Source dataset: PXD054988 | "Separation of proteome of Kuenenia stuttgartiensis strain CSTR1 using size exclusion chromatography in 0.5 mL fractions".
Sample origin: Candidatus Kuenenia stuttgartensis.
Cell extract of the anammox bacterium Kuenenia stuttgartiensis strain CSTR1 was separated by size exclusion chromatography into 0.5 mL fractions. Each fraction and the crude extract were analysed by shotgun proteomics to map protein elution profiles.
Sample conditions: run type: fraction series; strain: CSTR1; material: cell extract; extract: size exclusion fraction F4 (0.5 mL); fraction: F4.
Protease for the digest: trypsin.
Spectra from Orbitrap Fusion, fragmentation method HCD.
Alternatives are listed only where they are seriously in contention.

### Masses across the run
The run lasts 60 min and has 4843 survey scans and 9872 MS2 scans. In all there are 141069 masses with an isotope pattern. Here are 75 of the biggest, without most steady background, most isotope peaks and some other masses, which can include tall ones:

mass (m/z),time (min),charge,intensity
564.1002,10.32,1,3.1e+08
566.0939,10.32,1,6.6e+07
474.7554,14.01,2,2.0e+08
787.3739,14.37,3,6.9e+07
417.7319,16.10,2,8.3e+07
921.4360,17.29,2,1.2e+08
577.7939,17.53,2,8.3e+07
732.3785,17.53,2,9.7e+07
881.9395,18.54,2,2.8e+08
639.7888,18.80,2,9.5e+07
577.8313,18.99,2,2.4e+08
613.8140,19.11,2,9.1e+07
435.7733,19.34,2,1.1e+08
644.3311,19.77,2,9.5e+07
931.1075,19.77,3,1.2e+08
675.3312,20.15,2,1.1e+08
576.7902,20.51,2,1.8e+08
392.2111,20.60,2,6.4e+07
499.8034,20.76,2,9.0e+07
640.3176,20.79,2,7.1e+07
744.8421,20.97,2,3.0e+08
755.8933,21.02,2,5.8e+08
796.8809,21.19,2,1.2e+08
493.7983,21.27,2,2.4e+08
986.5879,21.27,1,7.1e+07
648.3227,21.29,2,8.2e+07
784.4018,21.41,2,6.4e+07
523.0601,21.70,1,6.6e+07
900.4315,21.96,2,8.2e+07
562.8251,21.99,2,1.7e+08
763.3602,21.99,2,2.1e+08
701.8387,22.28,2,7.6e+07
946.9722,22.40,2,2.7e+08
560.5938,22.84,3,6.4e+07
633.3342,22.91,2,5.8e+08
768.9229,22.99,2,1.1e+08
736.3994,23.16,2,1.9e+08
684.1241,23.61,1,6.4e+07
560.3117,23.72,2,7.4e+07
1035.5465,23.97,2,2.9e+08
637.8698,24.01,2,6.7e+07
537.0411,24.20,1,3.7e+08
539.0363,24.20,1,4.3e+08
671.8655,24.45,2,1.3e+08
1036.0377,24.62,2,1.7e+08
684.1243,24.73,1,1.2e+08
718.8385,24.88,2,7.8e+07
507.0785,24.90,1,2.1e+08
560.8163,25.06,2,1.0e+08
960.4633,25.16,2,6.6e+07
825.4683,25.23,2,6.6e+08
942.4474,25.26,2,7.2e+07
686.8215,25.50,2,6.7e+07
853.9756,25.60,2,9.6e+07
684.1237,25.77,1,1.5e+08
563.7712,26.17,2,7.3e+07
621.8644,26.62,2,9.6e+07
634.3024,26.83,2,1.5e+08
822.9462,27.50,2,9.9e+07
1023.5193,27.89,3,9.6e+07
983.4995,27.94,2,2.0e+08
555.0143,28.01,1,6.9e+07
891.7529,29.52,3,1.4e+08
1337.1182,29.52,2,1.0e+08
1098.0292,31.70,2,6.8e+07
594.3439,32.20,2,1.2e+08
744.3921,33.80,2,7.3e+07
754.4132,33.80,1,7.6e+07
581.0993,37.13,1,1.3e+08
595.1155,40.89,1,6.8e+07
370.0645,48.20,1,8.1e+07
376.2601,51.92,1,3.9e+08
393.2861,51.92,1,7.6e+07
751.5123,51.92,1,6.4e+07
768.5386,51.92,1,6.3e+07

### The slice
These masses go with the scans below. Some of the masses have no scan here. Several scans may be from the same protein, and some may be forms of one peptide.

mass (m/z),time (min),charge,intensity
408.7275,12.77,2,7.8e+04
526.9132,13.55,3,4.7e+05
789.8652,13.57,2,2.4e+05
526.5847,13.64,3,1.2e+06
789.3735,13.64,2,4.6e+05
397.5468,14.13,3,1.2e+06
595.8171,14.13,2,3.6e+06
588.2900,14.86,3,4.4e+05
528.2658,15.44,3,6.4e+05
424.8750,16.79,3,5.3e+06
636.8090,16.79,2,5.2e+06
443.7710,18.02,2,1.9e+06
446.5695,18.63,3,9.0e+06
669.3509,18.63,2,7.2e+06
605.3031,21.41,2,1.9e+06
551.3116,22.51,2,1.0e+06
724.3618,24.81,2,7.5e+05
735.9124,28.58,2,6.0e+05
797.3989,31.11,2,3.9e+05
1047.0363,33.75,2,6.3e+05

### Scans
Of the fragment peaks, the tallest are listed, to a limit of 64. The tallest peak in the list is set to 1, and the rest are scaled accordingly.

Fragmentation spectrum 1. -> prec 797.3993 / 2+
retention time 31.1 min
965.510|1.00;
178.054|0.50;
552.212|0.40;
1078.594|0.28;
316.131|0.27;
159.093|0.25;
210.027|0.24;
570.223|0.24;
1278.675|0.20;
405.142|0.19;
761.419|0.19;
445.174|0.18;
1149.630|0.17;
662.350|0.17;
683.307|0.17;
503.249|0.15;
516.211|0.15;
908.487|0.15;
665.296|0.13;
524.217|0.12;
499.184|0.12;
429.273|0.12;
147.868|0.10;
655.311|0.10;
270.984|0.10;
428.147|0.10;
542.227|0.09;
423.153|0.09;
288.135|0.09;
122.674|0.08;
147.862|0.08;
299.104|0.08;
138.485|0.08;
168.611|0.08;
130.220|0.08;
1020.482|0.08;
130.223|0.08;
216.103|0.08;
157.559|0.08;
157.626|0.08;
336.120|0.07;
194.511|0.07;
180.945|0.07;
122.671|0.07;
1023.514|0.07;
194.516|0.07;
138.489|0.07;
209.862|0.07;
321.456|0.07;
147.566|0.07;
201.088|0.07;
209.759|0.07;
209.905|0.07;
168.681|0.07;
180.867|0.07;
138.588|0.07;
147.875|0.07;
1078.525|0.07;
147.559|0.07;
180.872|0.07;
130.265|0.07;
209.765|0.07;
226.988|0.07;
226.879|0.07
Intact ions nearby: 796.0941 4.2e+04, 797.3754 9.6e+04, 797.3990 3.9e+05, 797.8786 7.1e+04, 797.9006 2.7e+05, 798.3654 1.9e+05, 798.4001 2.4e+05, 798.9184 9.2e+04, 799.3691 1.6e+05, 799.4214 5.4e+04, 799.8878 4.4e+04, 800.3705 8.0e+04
Shortlist:
- WEEAIGFVSETLGR (confidence 99%)
Peak identities: 159.09 immonium W; 288.14 a2; 316.13 b2; 445.17 b3; 516.21 b4; 662.35 y6; 761.42 y7; 908.49 y8; 965.51 y9; 1078.59 y10; 1149.63 y11; 1278.68 y12

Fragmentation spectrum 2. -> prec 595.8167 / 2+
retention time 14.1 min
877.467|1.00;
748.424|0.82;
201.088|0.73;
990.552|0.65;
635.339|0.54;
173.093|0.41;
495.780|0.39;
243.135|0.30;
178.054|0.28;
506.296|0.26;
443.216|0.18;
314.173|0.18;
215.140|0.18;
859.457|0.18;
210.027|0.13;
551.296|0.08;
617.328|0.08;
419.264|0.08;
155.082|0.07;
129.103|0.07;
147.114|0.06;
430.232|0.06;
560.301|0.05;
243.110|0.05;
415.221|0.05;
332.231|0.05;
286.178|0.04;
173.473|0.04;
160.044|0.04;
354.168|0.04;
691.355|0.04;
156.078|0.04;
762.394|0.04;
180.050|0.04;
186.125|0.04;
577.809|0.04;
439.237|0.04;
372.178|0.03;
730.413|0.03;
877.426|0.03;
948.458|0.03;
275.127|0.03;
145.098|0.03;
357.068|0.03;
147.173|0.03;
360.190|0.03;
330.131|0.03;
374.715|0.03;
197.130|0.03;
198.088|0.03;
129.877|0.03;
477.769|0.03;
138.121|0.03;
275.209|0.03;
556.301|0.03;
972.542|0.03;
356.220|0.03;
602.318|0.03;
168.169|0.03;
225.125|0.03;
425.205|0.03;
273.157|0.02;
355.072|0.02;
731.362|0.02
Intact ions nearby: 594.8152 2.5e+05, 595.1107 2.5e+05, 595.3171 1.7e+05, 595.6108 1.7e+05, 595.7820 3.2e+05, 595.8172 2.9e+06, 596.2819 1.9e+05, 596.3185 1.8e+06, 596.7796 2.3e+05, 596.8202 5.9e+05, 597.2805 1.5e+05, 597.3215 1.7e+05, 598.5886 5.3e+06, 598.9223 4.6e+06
Shortlist:
- AEIEIESSGKK (confidence 99%)
Peak identities: 129.10 y1-H2O; 147.11 y1; 173.09 a2; 186.13 int. GK; 201.09 b2; 215.14 int. EI-CO; 225.13 int. EI-H2O; 243.14 int. EI; 273.16 int. SGK; 275.21 y2; 286.18 a3; 314.17 b3; 332.23 y3; 354.17 int. EIE-H2O; 356.22 int. IEI; 360.19 int. SSGK; 372.18 int. EIE; 374.72 y7 2+; 415.22 a4; 419.26 y4; 425.21 b4-H2O; 430.23 y8-H2O 2+; 439.24 y8 2+; 443.22 b4; 495.78 y9 2+; 506.30 y5; 551.30 y10-H2O 2+; 556.30 b5; 560.30 y10 2+; 617.33 y6-H2O; 635.34 y6; 730.41 y7-H2O; 748.42 y7; 859.46 y8-H2O; 877.47 y8; 972.54 y9-H2O; 990.55 y9

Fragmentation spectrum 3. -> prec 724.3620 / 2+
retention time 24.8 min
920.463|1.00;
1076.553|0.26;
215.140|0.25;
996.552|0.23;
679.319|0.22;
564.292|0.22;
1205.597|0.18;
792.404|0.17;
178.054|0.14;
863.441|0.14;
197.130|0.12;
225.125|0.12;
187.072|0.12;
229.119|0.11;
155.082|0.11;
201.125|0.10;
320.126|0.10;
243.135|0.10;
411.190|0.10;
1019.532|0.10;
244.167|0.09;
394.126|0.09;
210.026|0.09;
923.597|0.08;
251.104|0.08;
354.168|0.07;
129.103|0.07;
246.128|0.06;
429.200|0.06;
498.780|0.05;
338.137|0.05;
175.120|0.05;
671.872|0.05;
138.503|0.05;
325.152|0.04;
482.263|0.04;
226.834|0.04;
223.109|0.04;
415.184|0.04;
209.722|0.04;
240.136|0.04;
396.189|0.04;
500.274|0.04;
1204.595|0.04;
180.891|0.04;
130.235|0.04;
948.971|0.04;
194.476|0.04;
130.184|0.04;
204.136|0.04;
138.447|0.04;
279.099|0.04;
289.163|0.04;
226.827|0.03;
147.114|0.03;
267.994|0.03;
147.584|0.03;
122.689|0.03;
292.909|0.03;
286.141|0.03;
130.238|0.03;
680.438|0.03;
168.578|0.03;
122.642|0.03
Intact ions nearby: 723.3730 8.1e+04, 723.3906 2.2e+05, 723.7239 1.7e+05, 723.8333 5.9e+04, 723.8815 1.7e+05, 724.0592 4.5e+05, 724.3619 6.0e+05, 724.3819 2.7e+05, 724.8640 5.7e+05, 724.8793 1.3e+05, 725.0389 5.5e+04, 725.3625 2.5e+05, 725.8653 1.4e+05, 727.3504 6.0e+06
Shortlist:
- EIEGVGAIDFQNR (confidence 99%)
Peak identities: 175.12 y1; 187.07 int. EG; 201.13 int. ID-CO; 215.14 a2; 225.13 b2-H2O; 229.12 int. ID; 243.14 b2; 286.14 int. EGV; 289.16 y2; 354.17 b3-H2O; 411.19 b4-H2O; 429.20 b4; 564.29 y4; 679.32 y5; 792.40 y6; 863.44 y7; 920.46 y8; 1019.53 y9; 1076.55 y10; 1205.60 y11

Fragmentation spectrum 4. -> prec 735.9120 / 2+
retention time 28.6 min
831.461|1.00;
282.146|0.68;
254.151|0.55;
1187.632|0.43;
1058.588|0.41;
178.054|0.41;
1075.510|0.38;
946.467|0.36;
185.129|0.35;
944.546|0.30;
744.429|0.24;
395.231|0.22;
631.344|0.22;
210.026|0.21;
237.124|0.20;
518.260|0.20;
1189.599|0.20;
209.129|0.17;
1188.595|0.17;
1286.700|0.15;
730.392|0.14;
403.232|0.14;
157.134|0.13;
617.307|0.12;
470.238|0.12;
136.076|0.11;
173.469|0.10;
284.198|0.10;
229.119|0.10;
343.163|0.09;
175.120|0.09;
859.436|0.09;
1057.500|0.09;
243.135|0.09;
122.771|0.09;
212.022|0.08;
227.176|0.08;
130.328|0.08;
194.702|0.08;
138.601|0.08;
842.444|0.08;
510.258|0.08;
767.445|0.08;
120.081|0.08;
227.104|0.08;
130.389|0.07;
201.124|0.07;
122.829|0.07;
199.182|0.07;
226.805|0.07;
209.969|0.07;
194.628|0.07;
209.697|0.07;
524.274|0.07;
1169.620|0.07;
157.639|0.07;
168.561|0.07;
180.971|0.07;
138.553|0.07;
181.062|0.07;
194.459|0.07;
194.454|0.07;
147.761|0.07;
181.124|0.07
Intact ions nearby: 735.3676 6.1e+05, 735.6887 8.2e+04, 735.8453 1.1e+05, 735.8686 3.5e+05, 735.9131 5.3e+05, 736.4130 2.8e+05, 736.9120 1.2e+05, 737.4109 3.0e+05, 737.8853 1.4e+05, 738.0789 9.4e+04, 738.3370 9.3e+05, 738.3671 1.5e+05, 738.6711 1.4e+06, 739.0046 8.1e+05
Shortlist:
- LAVENLSLIDVER (confidence 99%)
Peak identities: 157.13 a2; 175.12 y1; 185.13 b2; 284.20 b3; 343.16 int. VEN; 395.23 b4-H2O; 403.23 y3; 510.26 b5-NH3; 518.26 y4; 631.34 y5; 744.43 y6; 831.46 y7; 944.55 y8; 1058.59 y9; 1169.62 y10-H2O; 1187.63 y10; 1286.70 y11

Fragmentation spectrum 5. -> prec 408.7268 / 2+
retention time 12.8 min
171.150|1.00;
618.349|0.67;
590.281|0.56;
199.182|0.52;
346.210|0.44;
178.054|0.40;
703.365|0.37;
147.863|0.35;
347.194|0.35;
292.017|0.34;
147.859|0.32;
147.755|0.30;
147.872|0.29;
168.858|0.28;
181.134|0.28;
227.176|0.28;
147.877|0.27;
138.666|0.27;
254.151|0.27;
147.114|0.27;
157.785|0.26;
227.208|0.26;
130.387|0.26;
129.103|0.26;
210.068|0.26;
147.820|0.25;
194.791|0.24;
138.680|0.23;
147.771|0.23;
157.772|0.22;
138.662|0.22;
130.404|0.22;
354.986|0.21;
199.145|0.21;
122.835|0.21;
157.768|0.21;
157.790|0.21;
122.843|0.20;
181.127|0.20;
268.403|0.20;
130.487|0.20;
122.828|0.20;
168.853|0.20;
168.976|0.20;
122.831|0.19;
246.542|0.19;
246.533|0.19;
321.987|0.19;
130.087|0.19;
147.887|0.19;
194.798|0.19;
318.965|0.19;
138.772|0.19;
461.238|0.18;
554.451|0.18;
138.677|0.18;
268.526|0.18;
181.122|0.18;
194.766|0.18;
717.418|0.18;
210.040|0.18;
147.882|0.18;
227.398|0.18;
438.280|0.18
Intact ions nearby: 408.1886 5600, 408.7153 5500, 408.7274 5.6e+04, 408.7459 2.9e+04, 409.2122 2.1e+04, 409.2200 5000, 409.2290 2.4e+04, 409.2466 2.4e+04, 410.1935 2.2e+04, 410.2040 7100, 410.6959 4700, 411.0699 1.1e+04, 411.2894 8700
Shortlist:
- IIEDAGAK (confidence 85%)
- other (confidence 15%)
Peak identities: 129.10 y1-H2O; 130.09 y1-NH3; 147.11 y1; 199.18 a2; 227.18 b2; 346.21 y4; 461.24 y5; 590.28 y6; 703.37 y7

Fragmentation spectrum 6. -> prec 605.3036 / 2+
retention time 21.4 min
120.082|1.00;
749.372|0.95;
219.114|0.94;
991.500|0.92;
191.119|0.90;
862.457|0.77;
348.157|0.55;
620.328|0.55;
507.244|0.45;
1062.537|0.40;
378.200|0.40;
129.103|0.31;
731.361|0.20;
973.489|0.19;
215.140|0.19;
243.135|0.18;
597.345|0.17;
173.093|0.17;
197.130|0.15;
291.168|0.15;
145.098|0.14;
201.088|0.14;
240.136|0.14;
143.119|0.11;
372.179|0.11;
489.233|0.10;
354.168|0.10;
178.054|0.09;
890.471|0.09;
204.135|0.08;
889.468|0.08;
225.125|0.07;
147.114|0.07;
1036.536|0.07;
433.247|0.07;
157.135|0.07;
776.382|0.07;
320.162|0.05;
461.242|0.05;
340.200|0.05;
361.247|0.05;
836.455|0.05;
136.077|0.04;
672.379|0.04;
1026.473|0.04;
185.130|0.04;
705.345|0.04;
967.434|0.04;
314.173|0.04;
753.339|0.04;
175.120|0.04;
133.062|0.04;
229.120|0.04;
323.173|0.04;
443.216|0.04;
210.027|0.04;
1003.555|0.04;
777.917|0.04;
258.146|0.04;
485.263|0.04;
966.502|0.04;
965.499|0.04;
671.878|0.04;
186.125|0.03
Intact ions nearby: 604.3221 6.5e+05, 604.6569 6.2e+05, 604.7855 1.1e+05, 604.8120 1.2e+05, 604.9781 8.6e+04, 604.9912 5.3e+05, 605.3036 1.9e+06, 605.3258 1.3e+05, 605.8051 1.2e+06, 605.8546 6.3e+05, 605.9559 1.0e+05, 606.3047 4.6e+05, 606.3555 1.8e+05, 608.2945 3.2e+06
Shortlist:
- FAEIEIESSGK (confidence 99%)
Peak identities: 120.08 immonium F; 129.10 y1-H2O; 147.11 y1; 173.09 int. AE-CO; 186.13 y2-H2O; 191.12 a2; 201.09 int. AE; 204.14 y2; 215.14 int. EI-CO; 219.11 b2; 225.13 int. EI-H2O; 243.14 int. EI; 291.17 y3; 314.17 int. AEI; 320.16 a3; 348.16 b3; 354.17 int. EIE-H2O; 372.18 int. EIE; 378.20 y4; 433.25 a4; 443.22 int. AEIE; 461.24 b4; 485.26 int. EIEI; 489.23 y5-H2O; 507.24 y5; 620.33 y6; 731.36 y7-H2O; 749.37 y7; 862.46 y8; 973.49 y9-H2O; 991.50 y9; 1062.54 y10

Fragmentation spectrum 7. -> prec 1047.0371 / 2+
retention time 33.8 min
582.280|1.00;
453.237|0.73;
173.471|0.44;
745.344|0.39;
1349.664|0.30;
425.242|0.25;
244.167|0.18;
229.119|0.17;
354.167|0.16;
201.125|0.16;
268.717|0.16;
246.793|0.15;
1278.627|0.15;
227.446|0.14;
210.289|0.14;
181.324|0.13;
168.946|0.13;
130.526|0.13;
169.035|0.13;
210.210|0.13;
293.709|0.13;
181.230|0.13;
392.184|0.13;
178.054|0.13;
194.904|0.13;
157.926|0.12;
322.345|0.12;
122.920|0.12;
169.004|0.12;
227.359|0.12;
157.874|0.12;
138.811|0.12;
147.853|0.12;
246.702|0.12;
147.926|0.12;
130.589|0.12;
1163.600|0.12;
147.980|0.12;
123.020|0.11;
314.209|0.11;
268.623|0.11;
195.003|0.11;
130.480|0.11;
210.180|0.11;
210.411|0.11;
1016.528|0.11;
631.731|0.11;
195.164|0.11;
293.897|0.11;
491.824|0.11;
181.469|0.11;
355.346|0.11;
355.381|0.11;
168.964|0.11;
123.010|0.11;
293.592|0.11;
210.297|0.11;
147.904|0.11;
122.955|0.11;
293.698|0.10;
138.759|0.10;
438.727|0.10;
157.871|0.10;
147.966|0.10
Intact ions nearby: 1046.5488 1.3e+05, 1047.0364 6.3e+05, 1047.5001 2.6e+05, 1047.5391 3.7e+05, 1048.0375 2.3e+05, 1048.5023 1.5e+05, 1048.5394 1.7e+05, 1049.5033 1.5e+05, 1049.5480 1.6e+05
Shortlist:
- SLLETSIADFSIEESNLPK (confidence 90%)
Peak identities: 201.13 b2; 244.17 y2; 314.21 b3; 425.24 b4-H2O; 1016.53 y9; 1163.60 y10; 1278.63 y11; 1349.66 y12

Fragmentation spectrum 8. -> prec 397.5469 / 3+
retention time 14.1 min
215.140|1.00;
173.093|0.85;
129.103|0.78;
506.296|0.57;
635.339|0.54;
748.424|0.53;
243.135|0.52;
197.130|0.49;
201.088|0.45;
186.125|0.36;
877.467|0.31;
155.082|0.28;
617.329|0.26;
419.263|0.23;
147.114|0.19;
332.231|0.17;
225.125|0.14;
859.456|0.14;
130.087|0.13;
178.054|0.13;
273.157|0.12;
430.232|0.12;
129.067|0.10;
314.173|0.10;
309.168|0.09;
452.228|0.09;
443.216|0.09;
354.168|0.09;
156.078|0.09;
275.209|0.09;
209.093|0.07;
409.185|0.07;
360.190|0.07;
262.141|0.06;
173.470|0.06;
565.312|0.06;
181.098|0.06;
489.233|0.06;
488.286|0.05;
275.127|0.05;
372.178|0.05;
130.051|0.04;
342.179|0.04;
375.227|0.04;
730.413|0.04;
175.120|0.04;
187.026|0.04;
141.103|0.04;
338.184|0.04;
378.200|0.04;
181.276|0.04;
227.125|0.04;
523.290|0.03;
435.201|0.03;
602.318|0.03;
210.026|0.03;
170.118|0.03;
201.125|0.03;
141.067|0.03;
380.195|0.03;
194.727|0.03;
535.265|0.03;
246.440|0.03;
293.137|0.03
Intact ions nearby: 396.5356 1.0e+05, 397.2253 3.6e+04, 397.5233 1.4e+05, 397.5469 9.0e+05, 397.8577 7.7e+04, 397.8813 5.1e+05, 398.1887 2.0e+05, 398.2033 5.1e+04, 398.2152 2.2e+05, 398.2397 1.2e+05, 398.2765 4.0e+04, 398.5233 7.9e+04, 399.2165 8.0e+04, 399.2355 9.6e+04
The same neutral mass as scan 2, in a different charge state and at about the same time. Shared peaks include that scan's y1, y2, y3, y4, y5, y6, y7 and y8.
Shortlist:
- AEIEIESSGKK (confidence 99%)
Peak identities: 129.10 y1-H2O; 130.09 y1-NH3; 147.11 y1; 173.09 a2; 186.13 int. GK; 201.09 b2; 215.14 int. EI-CO; 225.13 int. EI-H2O; 243.14 int. EI; 273.16 int. SGK; 275.21 y2; 309.17 y6-H2O 2+; 314.17 b3; 332.23 y3; 354.17 int. EIE-H2O; 360.19 int. SSGK; 372.18 int. EIE; 419.26 y4; 430.23 y8-H2O 2+; 443.22 b4; 488.29 y5-H2O; 506.30 y5; 617.33 y6-H2O; 635.34 y6; 730.41 y7-H2O; 748.42 y7; 859.46 y8-H2O; 877.47 y8

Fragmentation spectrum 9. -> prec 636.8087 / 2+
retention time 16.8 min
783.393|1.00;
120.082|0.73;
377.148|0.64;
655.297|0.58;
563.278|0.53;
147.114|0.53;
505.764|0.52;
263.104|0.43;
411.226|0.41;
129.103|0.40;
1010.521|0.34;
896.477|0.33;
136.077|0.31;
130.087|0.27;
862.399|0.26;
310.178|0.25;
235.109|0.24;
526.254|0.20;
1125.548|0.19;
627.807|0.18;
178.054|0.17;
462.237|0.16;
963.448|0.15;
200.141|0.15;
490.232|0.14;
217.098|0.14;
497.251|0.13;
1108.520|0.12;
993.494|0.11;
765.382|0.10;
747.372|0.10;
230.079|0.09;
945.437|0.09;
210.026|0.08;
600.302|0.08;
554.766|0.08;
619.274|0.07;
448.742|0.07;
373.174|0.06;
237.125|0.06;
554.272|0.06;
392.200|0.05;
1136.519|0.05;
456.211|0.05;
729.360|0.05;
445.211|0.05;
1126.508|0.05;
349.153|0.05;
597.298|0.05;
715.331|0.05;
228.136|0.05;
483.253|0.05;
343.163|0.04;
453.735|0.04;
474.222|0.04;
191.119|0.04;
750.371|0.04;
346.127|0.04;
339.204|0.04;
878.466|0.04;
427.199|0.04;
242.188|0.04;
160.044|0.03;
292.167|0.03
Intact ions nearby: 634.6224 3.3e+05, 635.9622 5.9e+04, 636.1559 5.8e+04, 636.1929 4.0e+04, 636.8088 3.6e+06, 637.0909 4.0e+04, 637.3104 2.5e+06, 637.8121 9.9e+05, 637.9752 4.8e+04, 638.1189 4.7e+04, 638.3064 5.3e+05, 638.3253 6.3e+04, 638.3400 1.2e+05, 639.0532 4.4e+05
Shortlist:
- FDNLKEDTYK (confidence 99%)
Peak identities: 120.08 immonium F; 129.10 y1-H2O; 130.09 y1-NH3; 136.08 immonium Y; 147.11 y1; 200.14 int. NL-CO; 228.14 int. NL; 230.08 int. DN; 235.11 a2; 242.19 int. LK; 263.10 b2; 292.17 y2-H2O; 310.18 y2; 343.16 int. DNL; 346.13 int. EDT; 349.15 a3; 373.17 int. KED; 377.15 b3; 392.20 y6 2+; 411.23 y3; 448.74 y7 2+; 462.24 a4; 474.22 int. KEDT; 490.23 b4; 497.25 y8-NH3 2+; 505.76 y8 2+; 526.25 y4; 554.27 y9-H2O 2+; 554.77 y9-NH3 2+; 563.28 y9 2+; 627.81 p-H2O 2+; 655.30 y5; 729.36 b6-H2O; 747.37 b6; 765.38 y6-H2O; 783.39 y6; 862.40 b7; 878.47 y7-H2O; 896.48 y7; 945.44 b8-H2O; 963.45 b8; 993.49 y8-NH3; 1010.52 y8; 1108.52 y9-NH3; 1125.55 y9; 1126.51 b9

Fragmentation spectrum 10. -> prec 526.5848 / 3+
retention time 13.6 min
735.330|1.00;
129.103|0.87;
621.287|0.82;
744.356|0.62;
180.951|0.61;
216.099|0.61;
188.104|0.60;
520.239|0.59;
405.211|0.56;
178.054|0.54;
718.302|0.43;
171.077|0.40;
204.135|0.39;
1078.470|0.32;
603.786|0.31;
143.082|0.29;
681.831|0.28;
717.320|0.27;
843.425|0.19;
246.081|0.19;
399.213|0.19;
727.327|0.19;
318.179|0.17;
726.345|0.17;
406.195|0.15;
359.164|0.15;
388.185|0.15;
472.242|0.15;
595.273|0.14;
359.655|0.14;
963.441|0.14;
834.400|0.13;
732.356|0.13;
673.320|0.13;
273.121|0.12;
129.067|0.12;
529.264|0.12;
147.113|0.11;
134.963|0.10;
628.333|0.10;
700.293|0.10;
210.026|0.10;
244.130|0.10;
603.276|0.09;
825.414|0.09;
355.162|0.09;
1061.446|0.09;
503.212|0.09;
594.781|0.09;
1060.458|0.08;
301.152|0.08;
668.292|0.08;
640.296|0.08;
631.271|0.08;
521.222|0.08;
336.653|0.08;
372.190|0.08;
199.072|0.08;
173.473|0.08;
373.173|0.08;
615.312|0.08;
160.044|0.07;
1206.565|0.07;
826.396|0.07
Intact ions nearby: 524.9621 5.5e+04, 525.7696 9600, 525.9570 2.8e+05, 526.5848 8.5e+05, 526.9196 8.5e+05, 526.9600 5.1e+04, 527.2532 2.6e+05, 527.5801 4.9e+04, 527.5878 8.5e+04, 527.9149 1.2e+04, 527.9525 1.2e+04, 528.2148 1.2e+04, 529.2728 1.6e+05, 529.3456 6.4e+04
Shortlist:
- NTGVKDEVNTDSNGK (confidence 99%)
Peak identities: 129.10 y1-H2O; 147.11 y1; 188.10 a2; 199.07 b2-NH3; 204.14 y2; 216.10 b2; 244.13 int. KD; 273.12 b3; 301.15 y3-NH3; 318.18 y3; 355.16 b4-NH3; 359.16 y7-H2O 2+; 359.66 y7-NH3 2+; 372.19 b4; 373.17 int. KDE; 388.19 y4-NH3; 405.21 y4; 472.24 int. VKDE; 503.21 y5-NH3; 520.24 y5; 594.78 y11-H2O 2+; 595.27 y11-NH3 2+; 603.28 y6-H2O; 603.79 y11 2+; 615.31 b6; 621.29 y6; 673.32 y13-NH3 2+; 681.83 y13 2+; 717.32 y7-H2O; 718.30 y7-NH3; 726.35 b7-H2O; 727.33 b7-NH3; 732.36 y14 2+; 735.33 y7; 744.36 b7; 825.41 b8-H2O; 826.40 b8-NH3; 834.40 y8; 843.43 b8; 963.44 y9; 1060.46 y10-H2O; 1061.45 y10-NH3; 1078.47 y10; 1206.57 y11

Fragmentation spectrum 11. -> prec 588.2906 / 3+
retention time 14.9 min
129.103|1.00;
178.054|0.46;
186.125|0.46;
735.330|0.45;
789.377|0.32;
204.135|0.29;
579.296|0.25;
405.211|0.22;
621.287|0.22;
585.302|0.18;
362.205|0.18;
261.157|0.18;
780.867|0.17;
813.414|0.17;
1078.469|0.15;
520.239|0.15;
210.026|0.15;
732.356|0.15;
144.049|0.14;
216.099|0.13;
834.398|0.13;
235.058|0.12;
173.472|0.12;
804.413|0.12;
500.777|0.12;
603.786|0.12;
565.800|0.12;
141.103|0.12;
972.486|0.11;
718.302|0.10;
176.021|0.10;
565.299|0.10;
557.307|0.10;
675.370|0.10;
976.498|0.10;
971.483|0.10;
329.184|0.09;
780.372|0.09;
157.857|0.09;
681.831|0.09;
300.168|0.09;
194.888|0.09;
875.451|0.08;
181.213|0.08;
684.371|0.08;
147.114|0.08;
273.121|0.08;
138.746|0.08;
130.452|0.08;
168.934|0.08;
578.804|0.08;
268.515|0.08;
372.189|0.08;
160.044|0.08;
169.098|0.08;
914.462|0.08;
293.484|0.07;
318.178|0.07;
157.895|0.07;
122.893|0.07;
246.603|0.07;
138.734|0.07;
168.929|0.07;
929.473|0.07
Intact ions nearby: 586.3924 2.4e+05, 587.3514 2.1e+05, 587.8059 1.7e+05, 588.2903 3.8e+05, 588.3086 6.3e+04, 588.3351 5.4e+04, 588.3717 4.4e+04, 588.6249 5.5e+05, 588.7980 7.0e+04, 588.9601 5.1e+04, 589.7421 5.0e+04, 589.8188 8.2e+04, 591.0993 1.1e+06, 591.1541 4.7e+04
Relative to scan 10, the neutral mass is about 185.12 Da heavier. Shared peaks include scan 10's y5, y6, y7, y8, y10, y11 2+, y13 2+ and y14 2+. Moved by the same mass: that scan's b4 to 557.31 (b6 here), b7 to 929.47 (b9 here).
Shortlist:
- GKNTGVKDEVNTDSNGK (confidence 99%)
Peak identities: 129.10 y1-H2O; 147.11 y1; 169.10 b2-NH3; 186.13 b2; 204.14 y2; 273.12 int. NTG; 300.17 b3; 318.18 y3; 405.21 y4; 520.24 y5; 557.31 b6; 603.79 y11 2+; 621.29 y6; 681.83 y13 2+; 718.30 y7-NH3; 732.36 y14 2+; 735.33 y7; 780.37 b15 2+; 780.87 y15-NH3 2+; 789.38 y15 2+; 834.40 y8; 929.47 b9; 1078.47 y10
Another precursor seems to contribute: QATAEEITNAK, 2+, precursor 588.30. Ions: 372.19 b4; 675.37 y6; 804.41 y7; 875.45 y8; 976.50 y9

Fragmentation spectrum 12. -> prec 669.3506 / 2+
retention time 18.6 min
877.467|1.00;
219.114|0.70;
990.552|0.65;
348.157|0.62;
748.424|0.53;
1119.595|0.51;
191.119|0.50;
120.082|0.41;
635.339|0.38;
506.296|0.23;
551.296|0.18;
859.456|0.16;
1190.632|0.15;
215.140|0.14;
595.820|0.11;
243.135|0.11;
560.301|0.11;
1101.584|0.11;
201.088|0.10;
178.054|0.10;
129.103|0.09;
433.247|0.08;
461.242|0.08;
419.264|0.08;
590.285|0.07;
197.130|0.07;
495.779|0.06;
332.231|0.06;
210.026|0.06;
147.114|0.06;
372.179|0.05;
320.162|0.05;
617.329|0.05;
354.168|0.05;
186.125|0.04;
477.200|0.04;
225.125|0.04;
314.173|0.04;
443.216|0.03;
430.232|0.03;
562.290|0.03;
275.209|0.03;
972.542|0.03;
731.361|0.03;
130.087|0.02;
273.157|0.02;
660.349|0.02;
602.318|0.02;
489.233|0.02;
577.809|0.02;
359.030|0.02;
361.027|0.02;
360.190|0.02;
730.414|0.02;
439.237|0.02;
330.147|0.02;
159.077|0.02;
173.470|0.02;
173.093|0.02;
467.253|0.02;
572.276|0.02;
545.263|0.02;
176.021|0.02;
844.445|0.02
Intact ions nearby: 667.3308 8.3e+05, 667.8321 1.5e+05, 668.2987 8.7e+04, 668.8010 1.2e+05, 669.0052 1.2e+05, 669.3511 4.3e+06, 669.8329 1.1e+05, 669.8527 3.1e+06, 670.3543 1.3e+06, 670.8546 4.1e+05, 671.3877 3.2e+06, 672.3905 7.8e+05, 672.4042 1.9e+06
Compared with scan 6, the neutral mass is about 128.09 Da heavier. The peaks in common include that scan's b2, b3, b4 and y1. Moved by the same mass: scan 6's y2 to 332.23 (y3 here), y3 to 419.26 (y4 here), y4 to 506.30 (y5 here), y5 to 635.34 (y6 here), y6 to 748.42 (y7 here).
Shortlist:
- FAEIEIESSGKK (confidence 99%)
Peak identities: 120.08 immonium F; 129.10 y1-H2O; 130.09 y1-NH3; 147.11 y1; 173.09 int. AE-CO; 186.13 int. GK; 191.12 a2; 201.09 int. AE; 215.14 int. EI-CO; 219.11 b2; 225.13 int. EI-H2O; 243.14 int. EI; 273.16 int. SGK; 275.21 y2; 314.17 int. AEI; 320.16 a3; 330.15 b3-H2O; 332.23 y3; 348.16 b3; 354.17 int. EIE-H2O; 360.19 int. SSGK; 372.18 int. EIE; 419.26 y4; 430.23 y8-H2O 2+; 433.25 a4; 439.24 y8 2+; 443.22 int. AEIE; 461.24 b4; 495.78 y9 2+; 506.30 y5; 551.30 y10-H2O 2+; 560.30 y10 2+; 562.29 a5; 572.28 b5-H2O; 590.29 b5; 595.82 y11 2+; 617.33 y6-H2O; 635.34 y6; 660.35 p-H2O 2+; 730.41 y7-H2O; 748.42 y7; 859.46 y8-H2O; 877.47 y8; 972.54 y9-H2O; 990.55 y9; 1101.58 y10-H2O; 1119.60 y10; 1190.63 y11

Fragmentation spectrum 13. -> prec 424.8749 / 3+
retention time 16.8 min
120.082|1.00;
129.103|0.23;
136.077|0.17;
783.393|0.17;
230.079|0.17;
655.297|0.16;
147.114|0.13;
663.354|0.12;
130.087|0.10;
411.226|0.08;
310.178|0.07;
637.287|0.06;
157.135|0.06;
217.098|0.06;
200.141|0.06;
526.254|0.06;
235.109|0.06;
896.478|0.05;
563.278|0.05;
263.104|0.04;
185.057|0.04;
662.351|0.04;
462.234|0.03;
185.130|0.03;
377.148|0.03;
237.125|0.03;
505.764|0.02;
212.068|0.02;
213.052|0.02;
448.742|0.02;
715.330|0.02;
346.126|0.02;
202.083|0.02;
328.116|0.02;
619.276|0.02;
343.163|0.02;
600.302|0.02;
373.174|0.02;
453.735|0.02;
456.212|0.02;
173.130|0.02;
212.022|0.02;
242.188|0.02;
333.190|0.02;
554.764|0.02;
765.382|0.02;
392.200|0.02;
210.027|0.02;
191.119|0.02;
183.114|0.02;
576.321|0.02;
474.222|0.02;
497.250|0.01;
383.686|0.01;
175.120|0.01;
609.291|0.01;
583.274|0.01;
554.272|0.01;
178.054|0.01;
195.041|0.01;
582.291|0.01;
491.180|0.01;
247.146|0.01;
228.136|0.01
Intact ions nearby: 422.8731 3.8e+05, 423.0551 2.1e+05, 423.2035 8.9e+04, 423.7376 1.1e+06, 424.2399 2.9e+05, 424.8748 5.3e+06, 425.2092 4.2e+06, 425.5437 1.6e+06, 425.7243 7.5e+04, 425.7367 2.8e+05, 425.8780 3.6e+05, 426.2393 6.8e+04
The same neutral mass as scan 9, in a different charge state and at about the same time. Recurring here: that scan's y4, y5, y6, y6 2+, y7, y7 2+, y8 2+ and y9 2+.
Shortlist:
- FDNLKEDTYK (confidence 99%)
Peak identities: 120.08 immonium F; 129.10 y1-H2O; 130.09 y1-NH3; 136.08 immonium Y; 147.11 y1; 200.14 int. NL-CO; 202.08 int. DN-CO; 228.14 int. NL; 230.08 int. DN; 235.11 a2; 242.19 int. LK; 263.10 b2; 310.18 y2; 328.12 int. EDT-H2O; 343.16 int. DNL; 346.13 int. EDT; 373.17 int. KED; 377.15 b3; 383.69 y6-NH3 2+; 392.20 y6 2+; 411.23 y3; 448.74 y7 2+; 474.22 int. KEDT; 497.25 y8-NH3 2+; 505.76 y8 2+; 526.25 y4; 554.27 y9-H2O 2+; 554.76 y9-NH3 2+; 563.28 y9 2+; 637.29 y5-H2O; 655.30 y5; 765.38 y6-H2O; 783.39 y6; 896.48 y7

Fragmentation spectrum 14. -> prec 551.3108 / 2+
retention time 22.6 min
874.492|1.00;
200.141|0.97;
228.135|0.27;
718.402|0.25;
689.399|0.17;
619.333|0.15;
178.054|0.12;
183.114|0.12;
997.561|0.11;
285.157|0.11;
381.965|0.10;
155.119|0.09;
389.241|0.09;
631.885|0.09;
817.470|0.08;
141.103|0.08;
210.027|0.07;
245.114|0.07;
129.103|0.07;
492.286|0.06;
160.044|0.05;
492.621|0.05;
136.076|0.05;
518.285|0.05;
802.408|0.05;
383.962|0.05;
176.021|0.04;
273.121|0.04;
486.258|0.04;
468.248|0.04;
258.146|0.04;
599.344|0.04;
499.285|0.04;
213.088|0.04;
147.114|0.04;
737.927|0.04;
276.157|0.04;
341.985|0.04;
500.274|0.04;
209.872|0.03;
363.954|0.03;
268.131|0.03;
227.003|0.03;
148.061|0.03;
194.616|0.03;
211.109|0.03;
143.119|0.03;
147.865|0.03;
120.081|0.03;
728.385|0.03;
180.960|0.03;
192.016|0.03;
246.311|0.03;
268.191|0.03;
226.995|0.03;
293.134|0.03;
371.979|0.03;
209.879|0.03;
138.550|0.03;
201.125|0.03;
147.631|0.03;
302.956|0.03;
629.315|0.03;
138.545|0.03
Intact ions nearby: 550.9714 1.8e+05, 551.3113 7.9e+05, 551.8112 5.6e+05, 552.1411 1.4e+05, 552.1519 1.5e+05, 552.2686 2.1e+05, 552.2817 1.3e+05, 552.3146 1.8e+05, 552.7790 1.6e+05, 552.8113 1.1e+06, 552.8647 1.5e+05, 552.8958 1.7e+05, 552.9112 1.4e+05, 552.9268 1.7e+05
Shortlist:
- NIGVVTELEK (confidence 99%)
Peak identities: 129.10 y1-H2O; 147.11 y1; 183.11 int. VT-H2O; 200.14 a2; 201.13 int. VT; 211.11 b2-NH3; 228.14 b2; 258.15 y2-H2O; 268.13 b3-NH3; 276.16 y2; 285.16 b3; 389.24 y3; 500.27 y4-H2O; 518.29 y4; 619.33 y5; 718.40 y6; 817.47 y7; 874.49 y8

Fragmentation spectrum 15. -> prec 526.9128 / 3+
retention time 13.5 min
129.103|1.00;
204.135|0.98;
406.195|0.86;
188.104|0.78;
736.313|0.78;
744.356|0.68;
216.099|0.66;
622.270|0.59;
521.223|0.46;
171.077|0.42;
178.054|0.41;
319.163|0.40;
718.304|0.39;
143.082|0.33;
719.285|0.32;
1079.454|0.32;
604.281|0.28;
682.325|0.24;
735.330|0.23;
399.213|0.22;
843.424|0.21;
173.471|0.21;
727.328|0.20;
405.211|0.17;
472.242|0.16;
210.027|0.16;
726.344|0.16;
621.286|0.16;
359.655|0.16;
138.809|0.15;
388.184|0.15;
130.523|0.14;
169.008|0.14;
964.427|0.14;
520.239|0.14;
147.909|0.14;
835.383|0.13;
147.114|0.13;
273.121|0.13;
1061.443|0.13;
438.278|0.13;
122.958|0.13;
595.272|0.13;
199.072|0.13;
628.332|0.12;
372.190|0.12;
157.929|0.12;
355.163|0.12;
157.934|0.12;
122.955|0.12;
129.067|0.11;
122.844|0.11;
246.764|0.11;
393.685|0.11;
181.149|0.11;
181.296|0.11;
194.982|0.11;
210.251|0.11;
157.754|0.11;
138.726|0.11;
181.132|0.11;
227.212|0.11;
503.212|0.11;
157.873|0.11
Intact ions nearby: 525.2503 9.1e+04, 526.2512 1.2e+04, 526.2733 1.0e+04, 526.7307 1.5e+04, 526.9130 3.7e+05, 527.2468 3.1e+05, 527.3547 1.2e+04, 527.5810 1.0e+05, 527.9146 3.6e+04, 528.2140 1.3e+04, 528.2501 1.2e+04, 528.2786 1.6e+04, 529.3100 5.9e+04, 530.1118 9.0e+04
Compared with scan 10, the neutral mass is about 0.98 Da heavier. Recurring here: that scan's b2, b3, b4, b7, b8, y1 and y2. Shifted by that mass: scan 10's y3 to 319.16, y4 to 406.20, y5 to 521.22, y6 to 622.27, y7 to 736.31.
Shortlist:
- NTGVKDEVNTDSN[Deamidated]GK (confidence 98%)
Peak identities: 129.10 y1-H2O; 147.11 y1; 188.10 a2; 199.07 b2-NH3; 204.14 y2; 216.10 b2; 273.12 b3; 319.16 y3; 355.16 b4-NH3; 359.66 y7-H2O 2+; 372.19 b4; 388.18 y4-H2O; 406.20 y4; 472.24 int. VKDE; 503.21 y5-H2O; 521.22 y5; 595.27 y11-H2O 2+; 604.28 y11 2+; 622.27 y6; 682.33 y13 2+; 718.30 y7-H2O; 719.29 y7-NH3; 726.34 b7-H2O; 727.33 b7-NH3; 736.31 y7; 744.36 b7; 835.38 y8; 843.42 b8; 964.43 y9; 1061.44 y10-H2O; 1079.45 y10

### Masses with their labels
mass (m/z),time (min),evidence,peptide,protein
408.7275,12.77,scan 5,IIEDAGAK,Benzoyl-CoA reductase subunit BadG (Q1Q1I6)
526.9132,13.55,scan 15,NTGVKDEVNTDSN[Deamidated]GK,Carboxypeptidase regulatory-like domain-containing protein (A0A6G7GRA5)
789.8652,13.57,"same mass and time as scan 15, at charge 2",NTGVKDEVNTDSN[Deamidated]GK,Carboxypeptidase regulatory-like domain-containing protein (A0A6G7GRA5)
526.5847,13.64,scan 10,NTGVKDEVNTDSNGK,Carboxypeptidase regulatory-like domain-containing protein (A0A6G7GRA5)
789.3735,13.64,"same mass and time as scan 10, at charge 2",NTGVKDEVNTDSNGK,Carboxypeptidase regulatory-like domain-containing protein (A0A6G7GRA5)
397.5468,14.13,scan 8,AEIEIESSGKK,Carboxypeptidase regulatory-like domain-containing protein (A0A6G7GRA5)
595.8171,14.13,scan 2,AEIEIESSGKK,Carboxypeptidase regulatory-like domain-containing protein (A0A6G7GRA5)
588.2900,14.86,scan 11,GKNTGVKDEVNTDSNGK,Carboxypeptidase regulatory-like domain-containing protein (A0A6G7GRA5)
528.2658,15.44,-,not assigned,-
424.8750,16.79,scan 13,FDNLKEDTYK,Carboxypeptidase regulatory-like domain-containing protein (A0A6G7GRA5)
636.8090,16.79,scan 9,FDNLKEDTYK,Carboxypeptidase regulatory-like domain-containing protein (A0A6G7GRA5)
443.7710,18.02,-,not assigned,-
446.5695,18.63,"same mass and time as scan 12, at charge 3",FAEIEIESSGKK,Carboxypeptidase regulatory-like domain-containing protein (A0A6G7GRA5)
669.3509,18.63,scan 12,FAEIEIESSGKK,Carboxypeptidase regulatory-like domain-containing protein (A0A6G7GRA5)
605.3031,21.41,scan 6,FAEIEIESSGK,Carboxypeptidase regulatory-like domain-containing protein (A0A6G7GRA5)
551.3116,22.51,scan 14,NIGVVTELEK,Benzoyl-CoA reductase subunit BadG (Q1Q1I6)
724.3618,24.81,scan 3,EIEGVGAIDFQNR,"Putative molybdopterin oxidoreductase, molybdopterin-containing subunit (Q1PWG5)"
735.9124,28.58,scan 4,LAVENLSLIDVER,"Putative molybdopterin oxidoreductase, molybdopterin-containing subunit (Q1PWG5)"
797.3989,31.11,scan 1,WEEAIGFVSETLGR,"Putative molybdopterin oxidoreductase, molybdopterin-containing subunit (Q1PWG5)"
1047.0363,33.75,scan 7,SLLETSIADFSIEESNLPK,Benzoyl-CoA reductase subunit BadG (Q1Q1I6)

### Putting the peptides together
- Scans 1, 3 and 4: 3 peptides of Putative molybdopterin oxidoreductase, molybdopterin-containing subunit (KsCSTR_45640, Q1PWG5, Kuenenia stuttgartiensis). These scans cover residues 162-174, 293-306 and 472-484 of its 890 residues.
- Scans 2, 6, 8, 9, 10, 11, 12, 13 and 15: 6 peptides of Carboxypeptidase regulatory-like domain-containing protein (KsCSTR_27390, A0A6G7GRA5, Kuenenia stuttgartiensis). These scans cover residues 72-88, 91-100 and 124-135 of its 135 residues.
- Scans 5, 7 and 14: 3 peptides of Benzoyl-CoA reductase subunit BadG (KsCSTR_15220, Q1Q1I6, Kuenenia stuttgartiensis). These scans cover residues 220-229, 275-293 and 510-517 of its 639 residues.